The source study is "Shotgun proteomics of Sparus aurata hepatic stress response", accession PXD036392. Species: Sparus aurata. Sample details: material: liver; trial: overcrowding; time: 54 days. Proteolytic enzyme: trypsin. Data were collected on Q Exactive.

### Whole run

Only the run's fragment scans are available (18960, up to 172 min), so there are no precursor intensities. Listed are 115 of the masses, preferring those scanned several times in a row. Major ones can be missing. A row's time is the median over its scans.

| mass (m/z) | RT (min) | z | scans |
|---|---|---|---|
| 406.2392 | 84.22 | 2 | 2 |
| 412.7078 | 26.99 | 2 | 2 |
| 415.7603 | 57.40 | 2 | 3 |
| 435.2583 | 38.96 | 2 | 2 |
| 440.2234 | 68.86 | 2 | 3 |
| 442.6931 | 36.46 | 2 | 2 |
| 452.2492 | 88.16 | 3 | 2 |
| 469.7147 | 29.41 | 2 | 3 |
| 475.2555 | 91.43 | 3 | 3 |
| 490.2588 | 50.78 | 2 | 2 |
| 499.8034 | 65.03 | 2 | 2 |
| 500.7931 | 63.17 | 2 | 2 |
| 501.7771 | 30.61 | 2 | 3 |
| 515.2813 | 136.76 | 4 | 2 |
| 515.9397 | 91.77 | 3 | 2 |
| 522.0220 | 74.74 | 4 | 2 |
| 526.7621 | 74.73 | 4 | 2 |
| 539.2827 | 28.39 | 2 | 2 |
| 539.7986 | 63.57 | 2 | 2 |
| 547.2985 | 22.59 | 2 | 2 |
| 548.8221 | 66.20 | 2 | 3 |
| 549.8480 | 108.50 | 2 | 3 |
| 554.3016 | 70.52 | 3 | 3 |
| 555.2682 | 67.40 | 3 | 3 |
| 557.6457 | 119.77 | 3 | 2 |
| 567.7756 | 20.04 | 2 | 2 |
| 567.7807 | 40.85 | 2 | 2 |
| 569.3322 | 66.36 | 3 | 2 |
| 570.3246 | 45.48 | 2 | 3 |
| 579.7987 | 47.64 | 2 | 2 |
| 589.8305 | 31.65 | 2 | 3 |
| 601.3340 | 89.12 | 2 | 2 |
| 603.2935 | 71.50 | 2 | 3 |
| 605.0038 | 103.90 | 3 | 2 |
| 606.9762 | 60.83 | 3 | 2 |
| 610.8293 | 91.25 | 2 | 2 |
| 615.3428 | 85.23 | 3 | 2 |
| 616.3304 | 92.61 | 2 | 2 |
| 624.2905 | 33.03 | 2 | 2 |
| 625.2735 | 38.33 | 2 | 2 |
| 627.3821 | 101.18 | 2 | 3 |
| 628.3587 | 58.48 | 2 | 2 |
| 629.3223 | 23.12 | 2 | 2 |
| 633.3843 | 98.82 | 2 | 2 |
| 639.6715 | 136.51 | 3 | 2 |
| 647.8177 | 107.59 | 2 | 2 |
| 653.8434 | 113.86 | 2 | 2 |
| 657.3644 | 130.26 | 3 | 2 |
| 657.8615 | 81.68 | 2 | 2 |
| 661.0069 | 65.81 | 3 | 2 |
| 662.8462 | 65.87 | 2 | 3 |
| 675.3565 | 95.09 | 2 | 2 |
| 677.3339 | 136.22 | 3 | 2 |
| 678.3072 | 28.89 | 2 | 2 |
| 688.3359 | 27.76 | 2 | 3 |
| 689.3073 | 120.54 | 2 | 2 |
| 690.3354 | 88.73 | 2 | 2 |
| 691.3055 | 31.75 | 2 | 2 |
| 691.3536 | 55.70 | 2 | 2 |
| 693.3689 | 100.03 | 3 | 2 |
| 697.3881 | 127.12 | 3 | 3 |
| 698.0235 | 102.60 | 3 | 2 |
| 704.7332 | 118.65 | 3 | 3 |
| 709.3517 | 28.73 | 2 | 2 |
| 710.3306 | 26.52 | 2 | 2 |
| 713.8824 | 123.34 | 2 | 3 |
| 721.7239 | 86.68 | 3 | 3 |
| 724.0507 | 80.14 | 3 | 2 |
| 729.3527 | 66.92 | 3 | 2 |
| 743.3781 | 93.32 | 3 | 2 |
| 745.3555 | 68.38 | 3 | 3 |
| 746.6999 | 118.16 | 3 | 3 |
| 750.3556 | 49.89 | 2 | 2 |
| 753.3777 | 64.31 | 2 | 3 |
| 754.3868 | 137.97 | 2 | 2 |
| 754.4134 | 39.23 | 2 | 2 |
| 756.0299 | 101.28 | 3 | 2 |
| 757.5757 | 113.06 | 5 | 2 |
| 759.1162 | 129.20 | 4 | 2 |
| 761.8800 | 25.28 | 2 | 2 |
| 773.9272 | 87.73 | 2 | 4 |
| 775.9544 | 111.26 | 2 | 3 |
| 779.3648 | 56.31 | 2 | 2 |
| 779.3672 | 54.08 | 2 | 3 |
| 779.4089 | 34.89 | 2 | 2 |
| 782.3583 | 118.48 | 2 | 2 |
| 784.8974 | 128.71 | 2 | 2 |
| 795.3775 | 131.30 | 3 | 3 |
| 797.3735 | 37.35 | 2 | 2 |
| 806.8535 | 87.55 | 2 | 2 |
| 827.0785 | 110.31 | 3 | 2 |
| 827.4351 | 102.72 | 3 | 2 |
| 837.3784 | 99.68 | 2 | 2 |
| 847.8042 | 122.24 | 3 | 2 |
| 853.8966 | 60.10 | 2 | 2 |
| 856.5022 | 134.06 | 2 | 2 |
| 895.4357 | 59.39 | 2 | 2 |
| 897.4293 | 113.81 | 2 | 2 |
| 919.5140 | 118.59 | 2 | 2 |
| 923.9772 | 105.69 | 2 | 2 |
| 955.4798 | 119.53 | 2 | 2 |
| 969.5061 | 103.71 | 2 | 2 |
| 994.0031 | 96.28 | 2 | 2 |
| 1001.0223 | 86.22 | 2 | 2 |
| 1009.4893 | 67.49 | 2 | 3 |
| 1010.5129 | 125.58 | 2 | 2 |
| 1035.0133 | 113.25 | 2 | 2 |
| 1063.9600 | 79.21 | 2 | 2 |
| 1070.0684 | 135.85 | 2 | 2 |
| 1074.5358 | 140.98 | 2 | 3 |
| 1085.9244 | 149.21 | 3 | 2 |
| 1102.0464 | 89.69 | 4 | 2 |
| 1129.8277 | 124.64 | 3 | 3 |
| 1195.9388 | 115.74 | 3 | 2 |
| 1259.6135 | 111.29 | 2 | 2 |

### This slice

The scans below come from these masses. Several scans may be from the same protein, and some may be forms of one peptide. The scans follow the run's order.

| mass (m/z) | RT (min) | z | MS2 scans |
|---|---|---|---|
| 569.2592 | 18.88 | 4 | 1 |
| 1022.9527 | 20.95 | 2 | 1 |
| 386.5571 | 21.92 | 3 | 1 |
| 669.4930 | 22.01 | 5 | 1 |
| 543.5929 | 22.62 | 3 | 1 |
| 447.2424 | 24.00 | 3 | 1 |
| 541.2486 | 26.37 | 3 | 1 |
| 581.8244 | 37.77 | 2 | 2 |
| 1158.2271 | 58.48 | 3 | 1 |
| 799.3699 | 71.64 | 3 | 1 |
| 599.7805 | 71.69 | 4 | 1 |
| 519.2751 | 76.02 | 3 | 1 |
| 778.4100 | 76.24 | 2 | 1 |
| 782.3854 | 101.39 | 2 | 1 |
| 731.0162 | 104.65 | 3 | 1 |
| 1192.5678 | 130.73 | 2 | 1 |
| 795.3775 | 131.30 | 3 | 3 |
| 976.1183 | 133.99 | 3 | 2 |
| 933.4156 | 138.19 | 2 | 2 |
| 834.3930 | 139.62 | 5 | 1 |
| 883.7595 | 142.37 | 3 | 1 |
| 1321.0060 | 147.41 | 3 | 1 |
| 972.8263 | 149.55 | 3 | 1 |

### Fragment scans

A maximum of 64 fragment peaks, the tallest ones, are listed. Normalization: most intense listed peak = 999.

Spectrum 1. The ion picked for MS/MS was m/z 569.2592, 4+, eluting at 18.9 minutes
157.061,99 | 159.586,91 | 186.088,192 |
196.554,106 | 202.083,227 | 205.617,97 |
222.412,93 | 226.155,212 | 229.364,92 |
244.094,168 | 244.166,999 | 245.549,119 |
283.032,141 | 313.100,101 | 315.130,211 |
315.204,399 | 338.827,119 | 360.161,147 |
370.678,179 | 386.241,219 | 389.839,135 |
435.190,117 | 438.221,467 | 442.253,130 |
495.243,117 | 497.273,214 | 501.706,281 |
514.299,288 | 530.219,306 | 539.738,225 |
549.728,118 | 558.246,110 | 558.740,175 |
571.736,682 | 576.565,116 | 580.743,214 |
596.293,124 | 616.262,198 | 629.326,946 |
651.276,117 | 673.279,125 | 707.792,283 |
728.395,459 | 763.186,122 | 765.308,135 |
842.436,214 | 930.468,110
Ranking:
* GRSHTGGSM(+15.99)DGTANSNVDQAAPK [almost certain]
Source protein: N-myc downstream regulated 1a (NDRG1, A0A671YEM3)
Peak identities: 186.088 is internal AN; 202.083 is internal NS; 226.155 is y2-H2O; 244.094 is internal DQ; 244.166 is y2; 315.130 is internal DQA; 315.204 is y3; 370.678 is b8^2; 386.241 is y4; 435.190 is b9-H2O^2; 438.221 is b4; 497.273 is y5-NH3; 501.706 is b10^2; 514.299 is y5; 530.219 is b11^2; 571.736 is b12-H2O^2; 580.743 is b12^2; 596.293 is b6; 616.262 is b13^2; 629.326 is y6; 673.279 is b14^2; 707.792 is b15-H2O^2; 728.395 is y7; 765.308 is b16-NH3^2; 842.436 is y8

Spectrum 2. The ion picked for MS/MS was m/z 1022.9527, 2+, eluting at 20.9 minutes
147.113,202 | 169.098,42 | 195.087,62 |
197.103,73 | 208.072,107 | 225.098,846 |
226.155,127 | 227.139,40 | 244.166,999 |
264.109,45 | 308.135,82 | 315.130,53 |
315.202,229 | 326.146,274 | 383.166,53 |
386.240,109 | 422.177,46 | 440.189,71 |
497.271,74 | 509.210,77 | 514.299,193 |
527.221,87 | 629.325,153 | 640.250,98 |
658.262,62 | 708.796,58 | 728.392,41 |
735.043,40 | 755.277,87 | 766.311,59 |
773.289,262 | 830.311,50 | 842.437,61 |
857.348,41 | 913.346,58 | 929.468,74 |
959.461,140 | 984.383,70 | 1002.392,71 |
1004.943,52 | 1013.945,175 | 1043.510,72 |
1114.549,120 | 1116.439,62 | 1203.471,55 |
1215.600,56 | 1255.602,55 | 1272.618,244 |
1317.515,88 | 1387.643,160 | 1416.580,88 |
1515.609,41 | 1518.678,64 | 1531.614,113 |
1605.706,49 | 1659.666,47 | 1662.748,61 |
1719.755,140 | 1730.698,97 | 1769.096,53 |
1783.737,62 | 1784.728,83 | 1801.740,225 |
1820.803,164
Compared with scan 1, the neutral mass is about 229.12 Da lighter. The peaks in common include scan 1's y2, y3, y4, y5, y6, y7 and y8.
Ranking:
* SHTGGSMDGTANSNVDQAAPK [almost certain]
Source protein: N-myc downstream regulated 1a (NDRG1, A0A671YEM3)
Peak identities: 147.113 is y1; 169.098 is internal AP; 197.103 is a2; 225.098 is b2; 226.155 is y2-H2O; 227.139 is y2-NH3; 244.166 is y2; 308.135 is b3-H2O; 315.130 is internal DQA; 315.202 is y3; 326.146 is b3; 383.166 is b4; 386.240 is y4; 422.177 is b5-H2O; 440.189 is b5; 497.271 is y5-NH3; 509.210 is b6-H2O; 514.299 is y5; 527.221 is b6; 629.325 is y6; 640.250 is b7-H2O; 658.262 is b7; 708.796 is b15^2; 728.392 is y7; 755.277 is b8-H2O; 766.311 is b16^2; 773.289 is b8; 830.311 is b9; 842.437 is y8; 857.348 is b18-NH3^2; 913.346 is b10-H2O; 929.468 is y9; 984.383 is b11-H2O; 1002.392 is b11; 1013.945 is precursor-H2O^2; 1043.510 is y10; 1114.549 is y11; 1116.439 is b12; 1203.471 is b13; 1215.600 is y12; 1255.602 is y13-NH3; 1272.618 is y13; 1317.515 is b14; 1387.643 is y14; 1416.580 is b15; 1518.678 is y15; 1531.614 is b16; 1605.706 is y16; 1659.666 is b17; 1662.748 is y17; 1719.755 is y18; 1730.698 is b18; 1783.737 is b19-H2O; 1784.728 is b19-NH3; 1801.740 is b19; 1820.803 is y19

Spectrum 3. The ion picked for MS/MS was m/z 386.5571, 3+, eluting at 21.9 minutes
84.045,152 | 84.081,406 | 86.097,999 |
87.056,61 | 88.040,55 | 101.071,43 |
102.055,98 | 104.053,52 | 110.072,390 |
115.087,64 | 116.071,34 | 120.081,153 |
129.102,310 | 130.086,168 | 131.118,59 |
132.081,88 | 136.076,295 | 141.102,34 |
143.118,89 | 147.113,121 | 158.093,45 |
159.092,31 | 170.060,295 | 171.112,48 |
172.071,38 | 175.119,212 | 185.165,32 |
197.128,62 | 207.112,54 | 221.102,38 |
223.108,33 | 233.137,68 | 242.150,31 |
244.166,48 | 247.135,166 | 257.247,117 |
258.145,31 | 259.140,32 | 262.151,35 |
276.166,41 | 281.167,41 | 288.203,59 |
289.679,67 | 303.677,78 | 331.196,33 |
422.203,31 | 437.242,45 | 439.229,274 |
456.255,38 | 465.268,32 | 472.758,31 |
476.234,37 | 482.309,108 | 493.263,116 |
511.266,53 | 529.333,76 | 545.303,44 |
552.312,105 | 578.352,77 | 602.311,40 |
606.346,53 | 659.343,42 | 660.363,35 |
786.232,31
Ranking:
* HRAQLIYTR [almost certain]
Source protein: 40S ribosomal protein S25 (RPS25, A0A671V006)
Peak identities: 84.045 is immonium Q-NH3; 86.097 is immonium L/I; 101.071 is immonium Q; 110.072 is immonium H; 136.076 is immonium Y; 158.093 is y1-NH3; 175.119 is y1; 242.150 is internal QL; 247.135 is b4^2; 259.140 is y2-NH3; 276.166 is y2; 303.677 is b5^2; 422.203 is y3-NH3; 439.229 is y3; 465.268 is a4; 476.234 is b4-NH3; 493.263 is b4; 552.312 is y4; 578.352 is a5; 606.346 is b5

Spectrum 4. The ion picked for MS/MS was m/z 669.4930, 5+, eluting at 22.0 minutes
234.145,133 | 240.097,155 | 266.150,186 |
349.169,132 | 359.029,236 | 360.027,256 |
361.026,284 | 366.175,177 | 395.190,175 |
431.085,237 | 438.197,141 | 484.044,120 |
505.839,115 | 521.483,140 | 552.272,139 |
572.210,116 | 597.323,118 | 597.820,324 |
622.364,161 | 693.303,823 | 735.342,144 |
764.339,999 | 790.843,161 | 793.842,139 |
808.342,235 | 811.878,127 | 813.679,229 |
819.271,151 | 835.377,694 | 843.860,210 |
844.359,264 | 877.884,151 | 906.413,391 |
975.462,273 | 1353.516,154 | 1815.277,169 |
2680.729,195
Ranking:
* TPSSSSTTYHEHYHAPPAEQDNAAASQEDSK [highly likely]
Source protein: Ubiquinone biosynthesis protein (COQ9, A0A2D1CM49)
Peak identities: 234.145 is y2; 266.150 is internal APP; 349.169 is y3; 395.190 is internal PPAE; 693.303 is y6; 764.339 is y7; 808.342 is b14^2; 835.377 is y8; 843.860 is b15^2; 844.359 is b15^2 isotope; 906.413 is y9

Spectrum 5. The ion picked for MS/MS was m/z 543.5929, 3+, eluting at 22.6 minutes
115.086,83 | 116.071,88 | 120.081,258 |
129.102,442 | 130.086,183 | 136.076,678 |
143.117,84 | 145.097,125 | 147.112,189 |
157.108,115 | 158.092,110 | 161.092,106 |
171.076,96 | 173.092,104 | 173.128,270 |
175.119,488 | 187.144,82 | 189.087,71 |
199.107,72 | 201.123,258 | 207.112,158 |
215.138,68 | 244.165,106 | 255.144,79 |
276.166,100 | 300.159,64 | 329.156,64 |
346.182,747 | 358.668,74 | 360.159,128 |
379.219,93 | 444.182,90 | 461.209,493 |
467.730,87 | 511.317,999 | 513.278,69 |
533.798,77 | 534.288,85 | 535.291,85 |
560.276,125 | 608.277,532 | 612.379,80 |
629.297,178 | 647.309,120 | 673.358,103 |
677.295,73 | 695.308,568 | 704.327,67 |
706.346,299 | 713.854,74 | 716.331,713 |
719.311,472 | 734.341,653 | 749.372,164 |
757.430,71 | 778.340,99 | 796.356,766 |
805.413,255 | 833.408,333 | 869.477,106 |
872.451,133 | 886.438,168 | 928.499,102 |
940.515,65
Ranking:
* SRTASGSSVTSFDGNR [almost certain]
Source protein: N-myc downstream regulated 1a (NDRG1, A0A671YEM3)
Peak identities: 120.081 is immonium F; 145.097 is internal TA-CO; 157.108 is y1-H2O; 158.092 is y1-NH3; 161.092 is internal TS-CO; 171.076 is internal TS-H2O; 173.092 is internal TA; 173.128 is internal VT-CO; 175.119 is y1; 189.087 is internal TS; 201.123 is internal VT; 329.156 is y3-NH3; 346.182 is y3; 358.668 is b8-H2O^2; 444.182 is y4-NH3; 461.209 is y4; 467.730 is b10^2; 560.276 is b6; 608.277 is y5; 629.297 is b7-H2O; 647.309 is b7; 677.295 is y6-H2O; 695.308 is y6; 706.346 is a8; 716.331 is b8-H2O; 719.311 is b15-NH3^2; 734.341 is b8; 778.340 is y7-H2O; 796.356 is y7; 805.413 is a9; 833.408 is b9

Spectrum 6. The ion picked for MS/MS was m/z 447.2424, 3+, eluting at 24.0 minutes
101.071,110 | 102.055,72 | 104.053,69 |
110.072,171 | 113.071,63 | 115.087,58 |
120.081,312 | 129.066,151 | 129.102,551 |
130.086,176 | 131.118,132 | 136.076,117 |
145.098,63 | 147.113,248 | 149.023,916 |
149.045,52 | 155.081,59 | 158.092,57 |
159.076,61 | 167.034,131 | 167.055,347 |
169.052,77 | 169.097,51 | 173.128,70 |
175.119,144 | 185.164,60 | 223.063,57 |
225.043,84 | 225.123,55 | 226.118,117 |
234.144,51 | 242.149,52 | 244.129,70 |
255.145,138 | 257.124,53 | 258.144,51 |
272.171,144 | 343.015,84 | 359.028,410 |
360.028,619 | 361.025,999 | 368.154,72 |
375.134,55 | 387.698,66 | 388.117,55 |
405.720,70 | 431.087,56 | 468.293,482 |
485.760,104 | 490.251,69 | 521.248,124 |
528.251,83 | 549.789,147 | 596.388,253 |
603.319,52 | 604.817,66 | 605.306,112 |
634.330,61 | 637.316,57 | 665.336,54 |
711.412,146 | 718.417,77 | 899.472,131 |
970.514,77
Ranking:
* IQGAAGMDKPVPR [almost certain]
Source protein: Si:dkey-283j8.1 (A0A671X802)
Peak identities: 101.071 is immonium Q; 104.053 is immonium M; 158.092 is y1-NH3; 175.119 is y1; 225.123 is b2-NH3; 242.149 is b2; 255.145 is y2-NH3; 257.124 is internal QGA; 272.171 is y2; 375.134 is internal AGMD; 468.293 is y4; 485.760 is y9^2; 549.789 is y11^2; 596.388 is y5; 604.817 is y12-H2O^2; 605.306 is y12-NH3^2; 711.412 is y6; 899.472 is y8; 970.514 is y9

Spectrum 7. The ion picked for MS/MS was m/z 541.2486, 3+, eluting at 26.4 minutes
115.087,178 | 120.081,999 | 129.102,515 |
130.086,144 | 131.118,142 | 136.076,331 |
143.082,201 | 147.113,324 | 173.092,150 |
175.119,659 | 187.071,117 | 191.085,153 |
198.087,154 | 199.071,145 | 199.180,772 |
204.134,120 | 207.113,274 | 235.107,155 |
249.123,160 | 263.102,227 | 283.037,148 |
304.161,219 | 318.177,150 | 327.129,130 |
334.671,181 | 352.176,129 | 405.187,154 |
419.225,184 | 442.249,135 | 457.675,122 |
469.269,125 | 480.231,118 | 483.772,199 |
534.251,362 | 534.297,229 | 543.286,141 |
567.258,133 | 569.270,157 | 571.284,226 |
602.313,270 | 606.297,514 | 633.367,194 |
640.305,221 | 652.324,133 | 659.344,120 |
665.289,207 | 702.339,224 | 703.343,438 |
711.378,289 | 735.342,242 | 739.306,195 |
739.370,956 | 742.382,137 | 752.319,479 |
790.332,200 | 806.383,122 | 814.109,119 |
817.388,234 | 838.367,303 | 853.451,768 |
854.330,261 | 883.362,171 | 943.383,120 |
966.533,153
Ranking:
* VGREEPAMSMDTNGK [almost certain]
Source protein: Coatomer subunit beta' (COPB2, A0A671Z3D3)
Peak identities: 129.102 is a2; 130.086 is y1-NH3; 147.113 is y1; 204.134 is y2; 318.177 is y3; 334.671 is b6^2; 419.225 is y4; 534.251 is y5; 543.286 is a5; 571.284 is b5; 665.289 is y6; 711.378 is a7; 739.370 is b7; 752.319 is y7; 883.362 is y8
Apparently also in the isolation window: ILGYVSSGKR, 2+, precursor 540.31. Ions: 175.119 is y1; 534.297 is y5; 633.367 is y6; 853.451 is y8; 966.533 is y9

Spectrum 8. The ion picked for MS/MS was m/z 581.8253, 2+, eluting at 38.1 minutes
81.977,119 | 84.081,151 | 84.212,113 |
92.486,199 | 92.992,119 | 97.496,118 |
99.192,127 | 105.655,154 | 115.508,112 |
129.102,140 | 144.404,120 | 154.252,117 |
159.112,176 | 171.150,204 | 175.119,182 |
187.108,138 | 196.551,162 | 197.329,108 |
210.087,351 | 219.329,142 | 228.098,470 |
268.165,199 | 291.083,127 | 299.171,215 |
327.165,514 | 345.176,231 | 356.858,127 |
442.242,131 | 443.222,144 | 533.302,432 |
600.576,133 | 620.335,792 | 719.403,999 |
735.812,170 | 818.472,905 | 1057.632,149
Ranking:
* ASSVVVSGTSIR [highly likely]
Source protein: Fumarylacetoacetase (FAH, A0A671THB9)
Peak identities: 159.112 is internal SV-CO; 175.119 is y1; 187.108 is internal SV; 228.098 is b3-H2O; 327.165 is b4-H2O; 345.176 is b4; 533.302 is y5; 620.335 is y6; 719.403 is y7; 818.472 is y8

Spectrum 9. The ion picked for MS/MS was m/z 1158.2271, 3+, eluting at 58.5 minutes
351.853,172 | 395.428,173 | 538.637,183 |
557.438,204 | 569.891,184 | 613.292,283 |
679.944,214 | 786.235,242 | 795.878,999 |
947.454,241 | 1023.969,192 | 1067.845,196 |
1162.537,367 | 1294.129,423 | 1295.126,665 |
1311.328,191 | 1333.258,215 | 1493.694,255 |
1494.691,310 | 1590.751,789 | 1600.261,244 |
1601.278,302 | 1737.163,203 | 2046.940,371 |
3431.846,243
Ranking:
* TTAPATNTQPAIMKPTEEPPAYSQSQAQEQTR [about even]
Source protein: Secretory carrier-associated membrane protein (scamp1, A0A671V1C2), if the peptide is right
Peak identities: 613.292 is internal PATNTQ; 795.878 is y14^2; 947.454 is y8; 1023.969 is y18^2; 1162.537 is y10; 1294.129 is y23^2; 1493.694 is y13; 1494.691 is y13 isotope; 1590.751 is y14; 1600.261 is y29^2; 2046.940 is y18

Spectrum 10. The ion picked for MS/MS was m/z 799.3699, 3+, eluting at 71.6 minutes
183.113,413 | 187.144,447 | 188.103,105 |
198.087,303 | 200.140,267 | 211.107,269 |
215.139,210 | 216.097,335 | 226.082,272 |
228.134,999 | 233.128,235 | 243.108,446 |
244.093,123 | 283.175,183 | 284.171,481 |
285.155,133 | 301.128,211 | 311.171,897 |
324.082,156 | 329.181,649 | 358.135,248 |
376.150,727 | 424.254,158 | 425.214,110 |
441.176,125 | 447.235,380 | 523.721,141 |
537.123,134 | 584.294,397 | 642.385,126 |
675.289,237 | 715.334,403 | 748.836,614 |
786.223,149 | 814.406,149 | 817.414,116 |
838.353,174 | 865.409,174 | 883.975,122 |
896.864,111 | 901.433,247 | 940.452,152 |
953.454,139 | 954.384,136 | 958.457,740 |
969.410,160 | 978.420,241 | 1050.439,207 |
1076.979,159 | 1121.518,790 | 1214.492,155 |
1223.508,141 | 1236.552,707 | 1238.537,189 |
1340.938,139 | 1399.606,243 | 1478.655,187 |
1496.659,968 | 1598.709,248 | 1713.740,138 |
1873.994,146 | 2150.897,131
Ranking:
* INTLNQDTPYDYGSVMHYHK [almost certain]
Source protein: Metalloendopeptidase (LOC115586110, A0A671XG76)
Peak identities: 187.144 is internal TL-CO; 188.103 is internal NT-CO; 198.087 is internal NT-H2O; 200.140 is a2; 211.107 is b2-NH3; 215.139 is internal TL; 216.097 is internal NT; 228.134 is b2; 243.108 is internal NQ; 244.093 is internal QD; 284.171 is y2; 301.128 is internal HY; 311.171 is b3-H2O; 329.181 is b3; 358.135 is internal NQD; 376.150 is internal PYD; 424.254 is b4-H2O; 447.235 is y3; 584.294 is y4; 715.334 is y5; 748.836 is y12^2; 814.406 is y6; 901.433 is y7; 940.452 is y8-H2O; 958.457 is y8; 969.410 is y16-NH3^2; 1121.518 is y9; 1236.552 is y10; 1399.606 is y11; 1478.655 is b13-NH3; 1496.659 is y12

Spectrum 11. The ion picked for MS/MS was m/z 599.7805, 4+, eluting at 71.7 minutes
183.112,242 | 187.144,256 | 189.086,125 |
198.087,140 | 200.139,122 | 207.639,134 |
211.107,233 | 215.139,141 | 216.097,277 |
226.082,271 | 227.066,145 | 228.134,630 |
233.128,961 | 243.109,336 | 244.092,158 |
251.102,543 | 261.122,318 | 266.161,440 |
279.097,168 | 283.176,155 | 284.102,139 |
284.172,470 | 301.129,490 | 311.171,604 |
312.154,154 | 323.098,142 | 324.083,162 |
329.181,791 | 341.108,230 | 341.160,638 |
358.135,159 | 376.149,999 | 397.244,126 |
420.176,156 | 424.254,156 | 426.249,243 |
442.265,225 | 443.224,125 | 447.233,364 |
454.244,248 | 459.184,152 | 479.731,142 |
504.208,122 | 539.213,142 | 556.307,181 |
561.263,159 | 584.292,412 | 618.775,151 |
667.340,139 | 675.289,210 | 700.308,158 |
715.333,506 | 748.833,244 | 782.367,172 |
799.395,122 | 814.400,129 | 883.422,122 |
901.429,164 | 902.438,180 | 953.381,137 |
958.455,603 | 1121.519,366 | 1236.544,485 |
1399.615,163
The same neutral mass as scan 10, in a different charge state and at about the same time. Shared peaks include that scan's y5, y6, y7, y8, y9, y10, y11 and y12^2.
Ranking:
* INTLNQDTPYDYGSVMHYHK [almost certain]
Source protein: Metalloendopeptidase (LOC115586110, A0A671XG76)
Peak identities: 187.144 is internal TL-CO; 198.087 is internal NT-H2O; 200.139 is a2; 211.107 is b2-NH3; 215.139 is internal TL; 216.097 is internal NT; 228.134 is b2; 233.128 is internal PY-CO; 243.109 is internal NQ; 244.092 is internal QD; 251.102 is internal YD-CO; 261.122 is internal PY; 266.161 is y2-H2O; 279.097 is internal YD; 284.172 is y2; 301.129 is internal HY; 311.171 is b3-H2O; 312.154 is b3-NH3; 329.181 is b3; 358.135 is internal NQD; 376.149 is internal PYD; 424.254 is b4-H2O; 442.265 is b4; 443.224 is internal NTLN; 447.233 is y3; 459.184 is internal NQDT; 479.731 is y8^2; 539.213 is internal PYDY; 556.307 is b5; 561.263 is y9^2; 584.292 is y4; 618.775 is y10^2; 667.340 is b6-NH3; 700.308 is y11^2; 715.333 is y5; 748.833 is y12^2; 782.367 is b7-NH3; 799.395 is b7; 814.400 is y6; 883.422 is b8-NH3; 901.429 is y7; 902.438 is y7 isotope; 958.455 is y8; 1121.519 is y9; 1236.544 is y10; 1399.615 is y11

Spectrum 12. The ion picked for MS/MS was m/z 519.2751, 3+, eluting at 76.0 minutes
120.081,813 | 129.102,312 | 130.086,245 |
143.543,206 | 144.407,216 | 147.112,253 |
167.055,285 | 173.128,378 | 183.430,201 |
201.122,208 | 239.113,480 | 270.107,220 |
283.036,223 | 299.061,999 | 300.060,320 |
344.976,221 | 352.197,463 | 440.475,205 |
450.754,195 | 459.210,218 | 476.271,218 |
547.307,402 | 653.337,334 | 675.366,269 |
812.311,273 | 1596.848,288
Ranking:
* THLPGFVEQASELK [almost certain]
Source protein: Peroxiredoxin-5 (PRDX5, G0T336)
Peak identities: 120.081 is immonium F; 129.102 is y1-H2O; 130.086 is y1-NH3; 147.112 is y1; 239.113 is b2; 352.197 is b3; 476.271 is y4; 547.307 is y5; 653.337 is b6; 675.366 is y6

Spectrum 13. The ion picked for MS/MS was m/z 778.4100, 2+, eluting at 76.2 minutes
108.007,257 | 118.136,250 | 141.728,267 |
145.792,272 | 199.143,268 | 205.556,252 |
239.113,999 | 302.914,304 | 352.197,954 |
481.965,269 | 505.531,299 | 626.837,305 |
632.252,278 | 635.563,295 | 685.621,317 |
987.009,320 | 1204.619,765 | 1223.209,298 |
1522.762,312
Ranking:
* THLPGFVEQASELK [about even]
Source protein: Peroxiredoxin-5 (PRDX5, G0T336), if the peptide is right
Peak identities: 239.113 is b2; 352.197 is b3; 1204.619 is y11

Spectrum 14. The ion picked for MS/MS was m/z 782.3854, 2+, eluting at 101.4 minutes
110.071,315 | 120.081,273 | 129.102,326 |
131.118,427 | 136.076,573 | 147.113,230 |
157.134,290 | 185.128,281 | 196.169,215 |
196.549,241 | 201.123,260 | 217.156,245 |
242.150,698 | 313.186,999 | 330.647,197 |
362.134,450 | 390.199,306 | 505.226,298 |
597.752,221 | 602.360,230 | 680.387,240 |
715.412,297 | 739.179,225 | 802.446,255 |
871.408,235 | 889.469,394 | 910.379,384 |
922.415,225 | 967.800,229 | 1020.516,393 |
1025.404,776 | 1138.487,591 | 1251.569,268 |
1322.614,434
Ranking:
* LQALLDFEEDGGEK [highly likely]
Source protein: Major vault protein (MVP, A0A671WGR6)
Peak identities: 120.081 is immonium F; 129.102 is y1-H2O; 147.113 is y1; 157.134 is internal AL-CO; 185.128 is internal AL; 242.150 is b2; 313.186 is b3; 390.199 is y4; 505.226 is y5; 910.379 is y8; 1025.404 is y9; 1138.487 is y10; 1251.569 is y11; 1322.614 is y12

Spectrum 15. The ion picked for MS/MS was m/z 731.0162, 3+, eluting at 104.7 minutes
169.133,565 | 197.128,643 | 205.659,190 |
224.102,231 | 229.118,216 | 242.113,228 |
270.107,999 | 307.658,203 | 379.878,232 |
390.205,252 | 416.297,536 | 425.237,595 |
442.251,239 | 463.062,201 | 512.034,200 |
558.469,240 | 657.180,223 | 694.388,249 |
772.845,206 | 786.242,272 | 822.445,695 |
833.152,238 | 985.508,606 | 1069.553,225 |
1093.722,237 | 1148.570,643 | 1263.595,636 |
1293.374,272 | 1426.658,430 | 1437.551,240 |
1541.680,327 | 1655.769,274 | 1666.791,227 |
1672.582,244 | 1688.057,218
Ranking:
* DGPAPVIDYDYYGAYDLKR [almost certain]
Source protein: Sarcosine dehydrogenase, mitochondrial (SARDH, A0A671X3W7)
Peak identities: 169.133 is internal PV-CO; 197.128 is internal PV; 229.118 is internal ID; 242.113 is a3; 270.107 is b3; 416.297 is y3; 425.237 is internal PVID; 694.388 is y5; 822.445 is y7; 985.508 is y8; 1148.570 is y9; 1263.595 is y10; 1426.658 is y11; 1541.680 is y12

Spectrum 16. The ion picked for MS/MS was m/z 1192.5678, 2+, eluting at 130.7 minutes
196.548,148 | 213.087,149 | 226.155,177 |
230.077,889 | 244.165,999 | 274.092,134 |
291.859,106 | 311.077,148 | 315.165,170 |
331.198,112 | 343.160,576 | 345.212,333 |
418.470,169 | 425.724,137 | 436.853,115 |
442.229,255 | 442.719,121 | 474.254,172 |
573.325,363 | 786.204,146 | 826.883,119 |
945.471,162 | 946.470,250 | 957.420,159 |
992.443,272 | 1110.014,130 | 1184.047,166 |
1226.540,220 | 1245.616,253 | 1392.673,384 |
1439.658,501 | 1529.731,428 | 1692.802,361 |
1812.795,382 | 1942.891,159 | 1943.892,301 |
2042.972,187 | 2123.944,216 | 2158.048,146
Ranking:
* DNIVSYYHFSNVWADVETPK [almost certain]
Source protein: Sulfotransferase (LOC115575713, A0A671Z0V8)
Peak identities: 226.155 is y2-H2O; 230.077 is b2; 244.165 is y2; 315.165 is a3; 343.160 is b3; 345.212 is y3; 442.229 is b4; 474.254 is y4; 573.325 is y5; 945.471 is y8; 992.443 is b8; 1184.047 is precursor-NH3^2; 1226.540 is b10; 1245.616 is y11; 1392.673 is y12; 1439.658 is b12; 1529.731 is y13; 1692.802 is y14; 1942.891 is y16; 1943.892 is y16 isotope; 2123.944 is b18-NH3

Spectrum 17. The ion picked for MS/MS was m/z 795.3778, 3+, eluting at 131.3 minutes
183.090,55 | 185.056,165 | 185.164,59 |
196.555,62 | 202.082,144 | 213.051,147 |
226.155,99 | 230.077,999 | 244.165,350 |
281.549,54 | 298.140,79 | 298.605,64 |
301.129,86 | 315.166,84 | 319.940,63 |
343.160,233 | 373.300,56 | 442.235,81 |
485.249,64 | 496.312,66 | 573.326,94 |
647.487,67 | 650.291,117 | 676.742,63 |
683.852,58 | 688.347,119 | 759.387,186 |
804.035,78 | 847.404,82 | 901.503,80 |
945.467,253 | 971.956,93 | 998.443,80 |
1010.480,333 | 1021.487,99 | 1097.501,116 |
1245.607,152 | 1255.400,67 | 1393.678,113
The same neutral mass as scan 16, at another charge. Shared peaks include that scan's b2, b3, b4, y2, y5, y8 and y11.
Ranking:
* DNIVSYYHFSNVWADVETPK [highly likely]
Source protein: Sulfotransferase (LOC115575713, A0A671Z0V8)
Peak identities: 202.082 is a2; 213.051 is b2-NH3; 226.155 is y2-H2O; 230.077 is b2; 244.165 is y2; 301.129 is internal YH; 315.166 is a3; 343.160 is b3; 442.235 is b4; 573.326 is y5; 688.347 is y6; 759.387 is y7; 945.467 is y8; 971.956 is y16^2; 1021.487 is y17^2; 1245.607 is y11

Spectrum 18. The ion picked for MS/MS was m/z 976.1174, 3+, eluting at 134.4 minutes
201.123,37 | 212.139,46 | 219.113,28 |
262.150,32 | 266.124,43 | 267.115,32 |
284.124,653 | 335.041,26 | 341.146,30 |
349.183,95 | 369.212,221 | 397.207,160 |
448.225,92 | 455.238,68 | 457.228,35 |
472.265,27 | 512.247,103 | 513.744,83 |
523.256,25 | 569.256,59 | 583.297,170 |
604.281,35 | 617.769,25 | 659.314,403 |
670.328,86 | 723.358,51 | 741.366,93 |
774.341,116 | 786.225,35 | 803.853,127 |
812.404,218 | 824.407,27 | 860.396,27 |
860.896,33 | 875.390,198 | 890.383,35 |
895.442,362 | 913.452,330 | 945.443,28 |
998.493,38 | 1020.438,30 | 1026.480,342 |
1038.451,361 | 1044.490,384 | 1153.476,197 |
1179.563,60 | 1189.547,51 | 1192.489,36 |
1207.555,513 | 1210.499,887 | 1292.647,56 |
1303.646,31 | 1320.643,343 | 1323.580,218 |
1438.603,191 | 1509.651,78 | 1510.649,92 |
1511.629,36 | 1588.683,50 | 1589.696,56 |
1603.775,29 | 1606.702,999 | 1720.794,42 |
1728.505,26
Ranking:
* AFVHQSAATMYLPADIGDYTDFYSSR [almost certain]
Source protein: Fumarylacetoacetase (FAH, A0A671THB9)
Peak identities: 219.113 is b2; 262.150 is y2; 266.124 is internal HQ; 284.124 is internal PAD; 349.183 is y3; 397.207 is internal LPAD; 448.225 is b9-H2O^2; 455.238 is b4; 457.228 is b9^2; 512.247 is y4; 513.744 is b10-H2O^2; 569.256 is internal PADIGD; 583.297 is b5; 604.281 is b11^2; 659.314 is y5; 670.328 is b6; 723.358 is b7-H2O; 741.366 is b7; 774.341 is y6; 803.853 is y14^2; 812.404 is b8; 860.396 is y15^2; 860.896 is y15^2 isotope; 875.390 is y7; 895.442 is b9-H2O; 913.452 is b9; 1020.438 is y8-H2O; 1026.480 is b19^2; 1038.451 is y8; 1044.490 is b10; 1153.476 is y9; 1179.563 is a11; 1189.547 is b11-H2O; 1192.489 is y10-H2O; 1207.555 is b11; 1210.499 is y10; 1292.647 is a12; 1320.643 is b12; 1323.580 is y11; 1438.603 is y12; 1509.651 is y13; 1510.649 is y13 isotope; 1588.683 is y14-H2O; 1589.696 is y14-H2O isotope; 1606.702 is y14

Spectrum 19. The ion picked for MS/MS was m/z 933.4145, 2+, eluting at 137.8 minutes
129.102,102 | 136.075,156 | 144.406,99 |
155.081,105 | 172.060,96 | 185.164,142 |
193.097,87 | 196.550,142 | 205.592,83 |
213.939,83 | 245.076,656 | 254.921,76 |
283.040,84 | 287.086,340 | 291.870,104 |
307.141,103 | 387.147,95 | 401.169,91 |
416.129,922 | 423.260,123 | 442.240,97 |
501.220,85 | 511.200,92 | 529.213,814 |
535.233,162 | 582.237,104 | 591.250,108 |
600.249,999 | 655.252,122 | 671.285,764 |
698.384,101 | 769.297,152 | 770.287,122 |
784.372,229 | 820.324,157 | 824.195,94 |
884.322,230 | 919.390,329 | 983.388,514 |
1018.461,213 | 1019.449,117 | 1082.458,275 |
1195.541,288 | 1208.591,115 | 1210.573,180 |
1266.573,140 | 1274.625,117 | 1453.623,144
Ranking:
* (+42.01)-EDEIAALVVDNGSGM(+15.99)C(+57.02)K [almost certain]
Source protein: Actin gamma 1 (actb2, A0A671WC55)
Peak identities: 129.102 is y1-H2O; 172.060 is b1; 245.076 is internal DE; 287.086 is b2; 307.141 is y2; 416.129 is b3; 501.220 is a4; 511.200 is y4; 529.213 is b4; 582.237 is b5-H2O; 591.250 is y6-CH4SO; 600.249 is b5; 655.252 is y6; 671.285 is b6; 769.297 is y7; 784.372 is b7; 820.324 is y8-CH4SO; 884.322 is y8; 919.390 is y9-CH4SO; 983.388 is y9; 1018.461 is y10-CH4SO; 1082.458 is y10; 1195.541 is y11; 1266.573 is y12

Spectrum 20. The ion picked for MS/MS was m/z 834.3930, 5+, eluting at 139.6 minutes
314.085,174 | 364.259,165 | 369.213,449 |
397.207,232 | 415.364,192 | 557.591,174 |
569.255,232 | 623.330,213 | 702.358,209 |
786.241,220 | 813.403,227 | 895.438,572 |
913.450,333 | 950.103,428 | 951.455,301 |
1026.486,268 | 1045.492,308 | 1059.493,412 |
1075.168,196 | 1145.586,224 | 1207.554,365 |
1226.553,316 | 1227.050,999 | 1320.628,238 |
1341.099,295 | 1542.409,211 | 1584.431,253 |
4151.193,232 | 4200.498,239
Compared with scan 18, this peptide measures about 1241.60 Da heavier. Shared peaks include that scan's b9, b11, b12 and b19^2.
Ranking:
* AFVHQSAATMYLPADIGDYTDFYSSRDHATNVGIMFR [about even]
Source protein: Fumarylacetoacetase (FAH, A0A671THB9), if the peptide is right
Peak identities: 397.207 is internal LPAD; 569.255 is internal PADIGD; 623.330 is y5; 895.438 is b9-H2O; 913.450 is b9; 950.103 is y25^3; 1026.486 is b19^2; 1145.586 is y10; 1207.554 is b11; 1226.553 is y21^2; 1320.628 is b12

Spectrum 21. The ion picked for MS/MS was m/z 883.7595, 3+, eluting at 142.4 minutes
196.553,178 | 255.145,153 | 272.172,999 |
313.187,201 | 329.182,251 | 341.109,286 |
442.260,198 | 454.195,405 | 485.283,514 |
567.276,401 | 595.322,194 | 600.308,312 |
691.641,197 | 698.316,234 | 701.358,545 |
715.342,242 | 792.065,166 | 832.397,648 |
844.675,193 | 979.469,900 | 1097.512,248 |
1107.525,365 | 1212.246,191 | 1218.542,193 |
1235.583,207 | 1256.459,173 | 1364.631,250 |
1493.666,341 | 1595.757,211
Ranking:
* QGGDLLMINTLEEQQFMTDNVPR [almost certain]
Source protein: C-type lectin domain family 4 member M-like (LOC115566268, A0A671U6R0)
Peak identities: 255.145 is y2-NH3; 272.172 is y2; 329.182 is internal INT; 341.109 is b4-NH3; 454.195 is b5-NH3; 485.283 is y4; 567.276 is b6-NH3; 600.308 is y5; 698.316 is b7-NH3; 701.358 is y6; 715.342 is b7; 832.397 is y7; 979.469 is y8; 1107.525 is y9; 1235.583 is y10; 1364.631 is y11; 1493.666 is y12

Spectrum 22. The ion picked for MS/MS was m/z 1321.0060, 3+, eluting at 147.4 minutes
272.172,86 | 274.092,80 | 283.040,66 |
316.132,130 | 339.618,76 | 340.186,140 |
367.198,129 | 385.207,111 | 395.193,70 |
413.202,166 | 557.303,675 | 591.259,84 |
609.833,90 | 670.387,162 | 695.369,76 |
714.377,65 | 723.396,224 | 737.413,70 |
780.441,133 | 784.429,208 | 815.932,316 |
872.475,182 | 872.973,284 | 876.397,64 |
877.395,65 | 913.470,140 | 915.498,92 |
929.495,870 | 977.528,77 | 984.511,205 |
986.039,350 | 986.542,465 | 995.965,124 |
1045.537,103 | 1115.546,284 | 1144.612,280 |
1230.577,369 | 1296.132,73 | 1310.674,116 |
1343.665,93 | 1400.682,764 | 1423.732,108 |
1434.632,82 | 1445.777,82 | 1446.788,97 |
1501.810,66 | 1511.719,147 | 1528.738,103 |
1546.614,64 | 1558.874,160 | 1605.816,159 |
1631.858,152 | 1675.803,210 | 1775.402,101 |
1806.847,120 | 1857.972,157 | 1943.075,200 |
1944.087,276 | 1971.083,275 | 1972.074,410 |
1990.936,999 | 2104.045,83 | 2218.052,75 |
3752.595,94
Ranking:
* (-17.03)-QTSIPIEHRVPFLEINIPSMFQGIDMAENLPTSPR [almost certain]
Source protein: Sulfotransferase (LOC115584909, A0A671VKS3)
Peak identities: 272.172 is y2; 316.132 is internal PSM; 340.186 is internal PIE; 385.207 is a4; 395.193 is b4-H2O; 413.202 is b4; 557.303 is y5; 591.259 is internal PSMFQ; 670.387 is y6; 714.377 is internal PFLEIN; 784.429 is y7; 815.932 is b14^2; 872.475 is b15^2; 872.973 is b15^2 isotope; 913.470 is y8; 929.495 is b16^2; 977.528 is b17-NH3^2; 984.511 is y9; 986.039 is b17^2; 986.542 is b17^2 isotope; 995.965 is y18^2; 1045.537 is b9; 1115.546 is y10; 1144.612 is b10; 1230.577 is y11; 1343.665 is y12; 1400.682 is y13; 1423.732 is b25^2; 1501.810 is b13; 1511.719 is y14-NH3; 1528.738 is y14; 1675.803 is y15; 1806.847 is y16; 1857.972 is b16; 1943.075 is a17; 1944.087 is a17 isotope; 1971.083 is b17; 1972.074 is b17 isotope; 1990.936 is y18; 2218.052 is y20

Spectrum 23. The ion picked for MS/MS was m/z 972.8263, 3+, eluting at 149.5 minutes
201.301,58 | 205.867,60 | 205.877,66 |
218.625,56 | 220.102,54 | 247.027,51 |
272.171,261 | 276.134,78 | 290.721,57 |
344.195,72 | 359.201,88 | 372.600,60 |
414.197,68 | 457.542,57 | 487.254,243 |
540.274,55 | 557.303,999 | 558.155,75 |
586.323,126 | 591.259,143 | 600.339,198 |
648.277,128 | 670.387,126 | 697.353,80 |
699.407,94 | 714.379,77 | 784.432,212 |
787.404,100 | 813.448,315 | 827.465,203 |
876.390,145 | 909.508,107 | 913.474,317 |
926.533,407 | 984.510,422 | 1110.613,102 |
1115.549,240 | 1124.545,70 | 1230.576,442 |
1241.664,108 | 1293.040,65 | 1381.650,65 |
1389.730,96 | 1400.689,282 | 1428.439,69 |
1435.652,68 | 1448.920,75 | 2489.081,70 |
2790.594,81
Against scan 22, this peptide measures about 1044.54 Da lighter. The peaks in common include that scan's y5, y6, y7, y8, y9, y10, y11 and y13. Moved by the same mass: scan 22's b16 to 813.448 (b7 here), b17 to 926.533 (b8 here).
Ranking:
* VPFLEINIPSMFQGIDMAENLPTSPR [almost certain]
Source protein: Sulfotransferase (LOC115584909, A0A671VKS3)
Peak identities: 272.171 is y2; 276.134 is internal FQ; 344.195 is b3; 359.201 is y3; 414.197 is internal QGID; 487.254 is internal PFLE; 540.274 is y5-NH3; 557.303 is y5; 586.323 is b5; 591.259 is internal PSMFQ; 600.339 is internal PFLEI; 648.277 is internal PSMFQG; 670.387 is y6; 699.407 is b6; 714.379 is internal PFLEIN; 784.432 is y7; 813.448 is b7; 909.508 is b8-NH3; 913.474 is y8; 926.533 is b8; 984.510 is y9; 1110.613 is b10; 1115.549 is y10; 1230.576 is y11; 1241.664 is b11; 1400.689 is y13

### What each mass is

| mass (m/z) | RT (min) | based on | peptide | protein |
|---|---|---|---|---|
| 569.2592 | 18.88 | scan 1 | GRSHTGGSM(+15.99)DGTANSNVDQAAPK | NDRG1 |
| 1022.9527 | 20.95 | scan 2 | SHTGGSMDGTANSNVDQAAPK | NDRG1 |
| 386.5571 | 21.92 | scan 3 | HRAQLIYTR | RPS25 |
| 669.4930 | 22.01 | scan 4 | TPSSSSTTYHEHYHAPPAEQDNAAASQEDSK | COQ9 |
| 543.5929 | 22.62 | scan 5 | SRTASGSSVTSFDGNR | NDRG1 |
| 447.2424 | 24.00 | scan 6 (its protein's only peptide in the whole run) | IQGAAGMDKPVPR | Si:dkey-283j8.1 (A0A671X802) (rests on one peptide) |
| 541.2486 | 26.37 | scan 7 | VGREEPAMSMDTNGK | COPB2 |
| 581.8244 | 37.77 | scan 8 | ASSVVVSGTSIR | FAH |
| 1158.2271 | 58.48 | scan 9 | TTAPATNTQPAIMKPTEEPPAYSQSQAQEQTR (uncertain) | scamp1, if the peptide is right |
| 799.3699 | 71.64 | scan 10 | INTLNQDTPYDYGSVMHYHK | Metalloendopeptidase (A0A671XG76) |
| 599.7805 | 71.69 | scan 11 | INTLNQDTPYDYGSVMHYHK | Metalloendopeptidase (A0A671XG76) |
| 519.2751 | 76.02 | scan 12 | THLPGFVEQASELK | PRDX5 |
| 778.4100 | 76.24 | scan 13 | THLPGFVEQASELK (uncertain) | PRDX5, if the peptide is right |
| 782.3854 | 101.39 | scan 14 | LQALLDFEEDGGEK | MVP |
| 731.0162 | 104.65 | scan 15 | DGPAPVIDYDYYGAYDLKR | SARDH |
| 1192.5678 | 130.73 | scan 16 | DNIVSYYHFSNVWADVETPK | Sulfotransferase (A0A671Z0V8) |
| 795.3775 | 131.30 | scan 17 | DNIVSYYHFSNVWADVETPK | Sulfotransferase (A0A671Z0V8) |
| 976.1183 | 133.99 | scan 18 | AFVHQSAATMYLPADIGDYTDFYSSR | FAH |
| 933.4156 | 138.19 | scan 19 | (+42.01)-EDEIAALVVDNGSGM(+15.99)C(+57.02)K | actb2 |
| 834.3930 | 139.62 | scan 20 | AFVHQSAATMYLPADIGDYTDFYSSRDHATNVGIMFR (uncertain) | FAH, if the peptide is right |
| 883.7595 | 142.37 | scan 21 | QGGDLLMINTLEEQQFMTDNVPR | C-type lectin domain family 4 member M-like (A0A671U6R0) |
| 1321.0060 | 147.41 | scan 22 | (-17.03)-QTSIPIEHRVPFLEINIPSMFQGIDMAENLPTSPR | Sulfotransferase (A0A671VKS3) |
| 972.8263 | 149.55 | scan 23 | VPFLEINIPSMFQGIDMAENLPTSPR | Sulfotransferase (A0A671VKS3) |

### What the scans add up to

- Scans 1, 2 and 5: 3 peptides of N-myc downstream regulated 1a (NDRG1, A0A671YEM3). These scans cover residues 323-338 and 369-391 of its 397 residues.
- Scans 8 and 18: 2 peptides of Fumarylacetoacetase (FAH, A0A671THB9). These scans cover residues 106-131 and 163-174 of its 418 residues. Scan 20 may belong here too.
- Scans 22 and 23: 2 peptides of Sulfotransferase (LOC115584909, A0A671VKS3). These scans cover residues 52-86 of its 277 residues.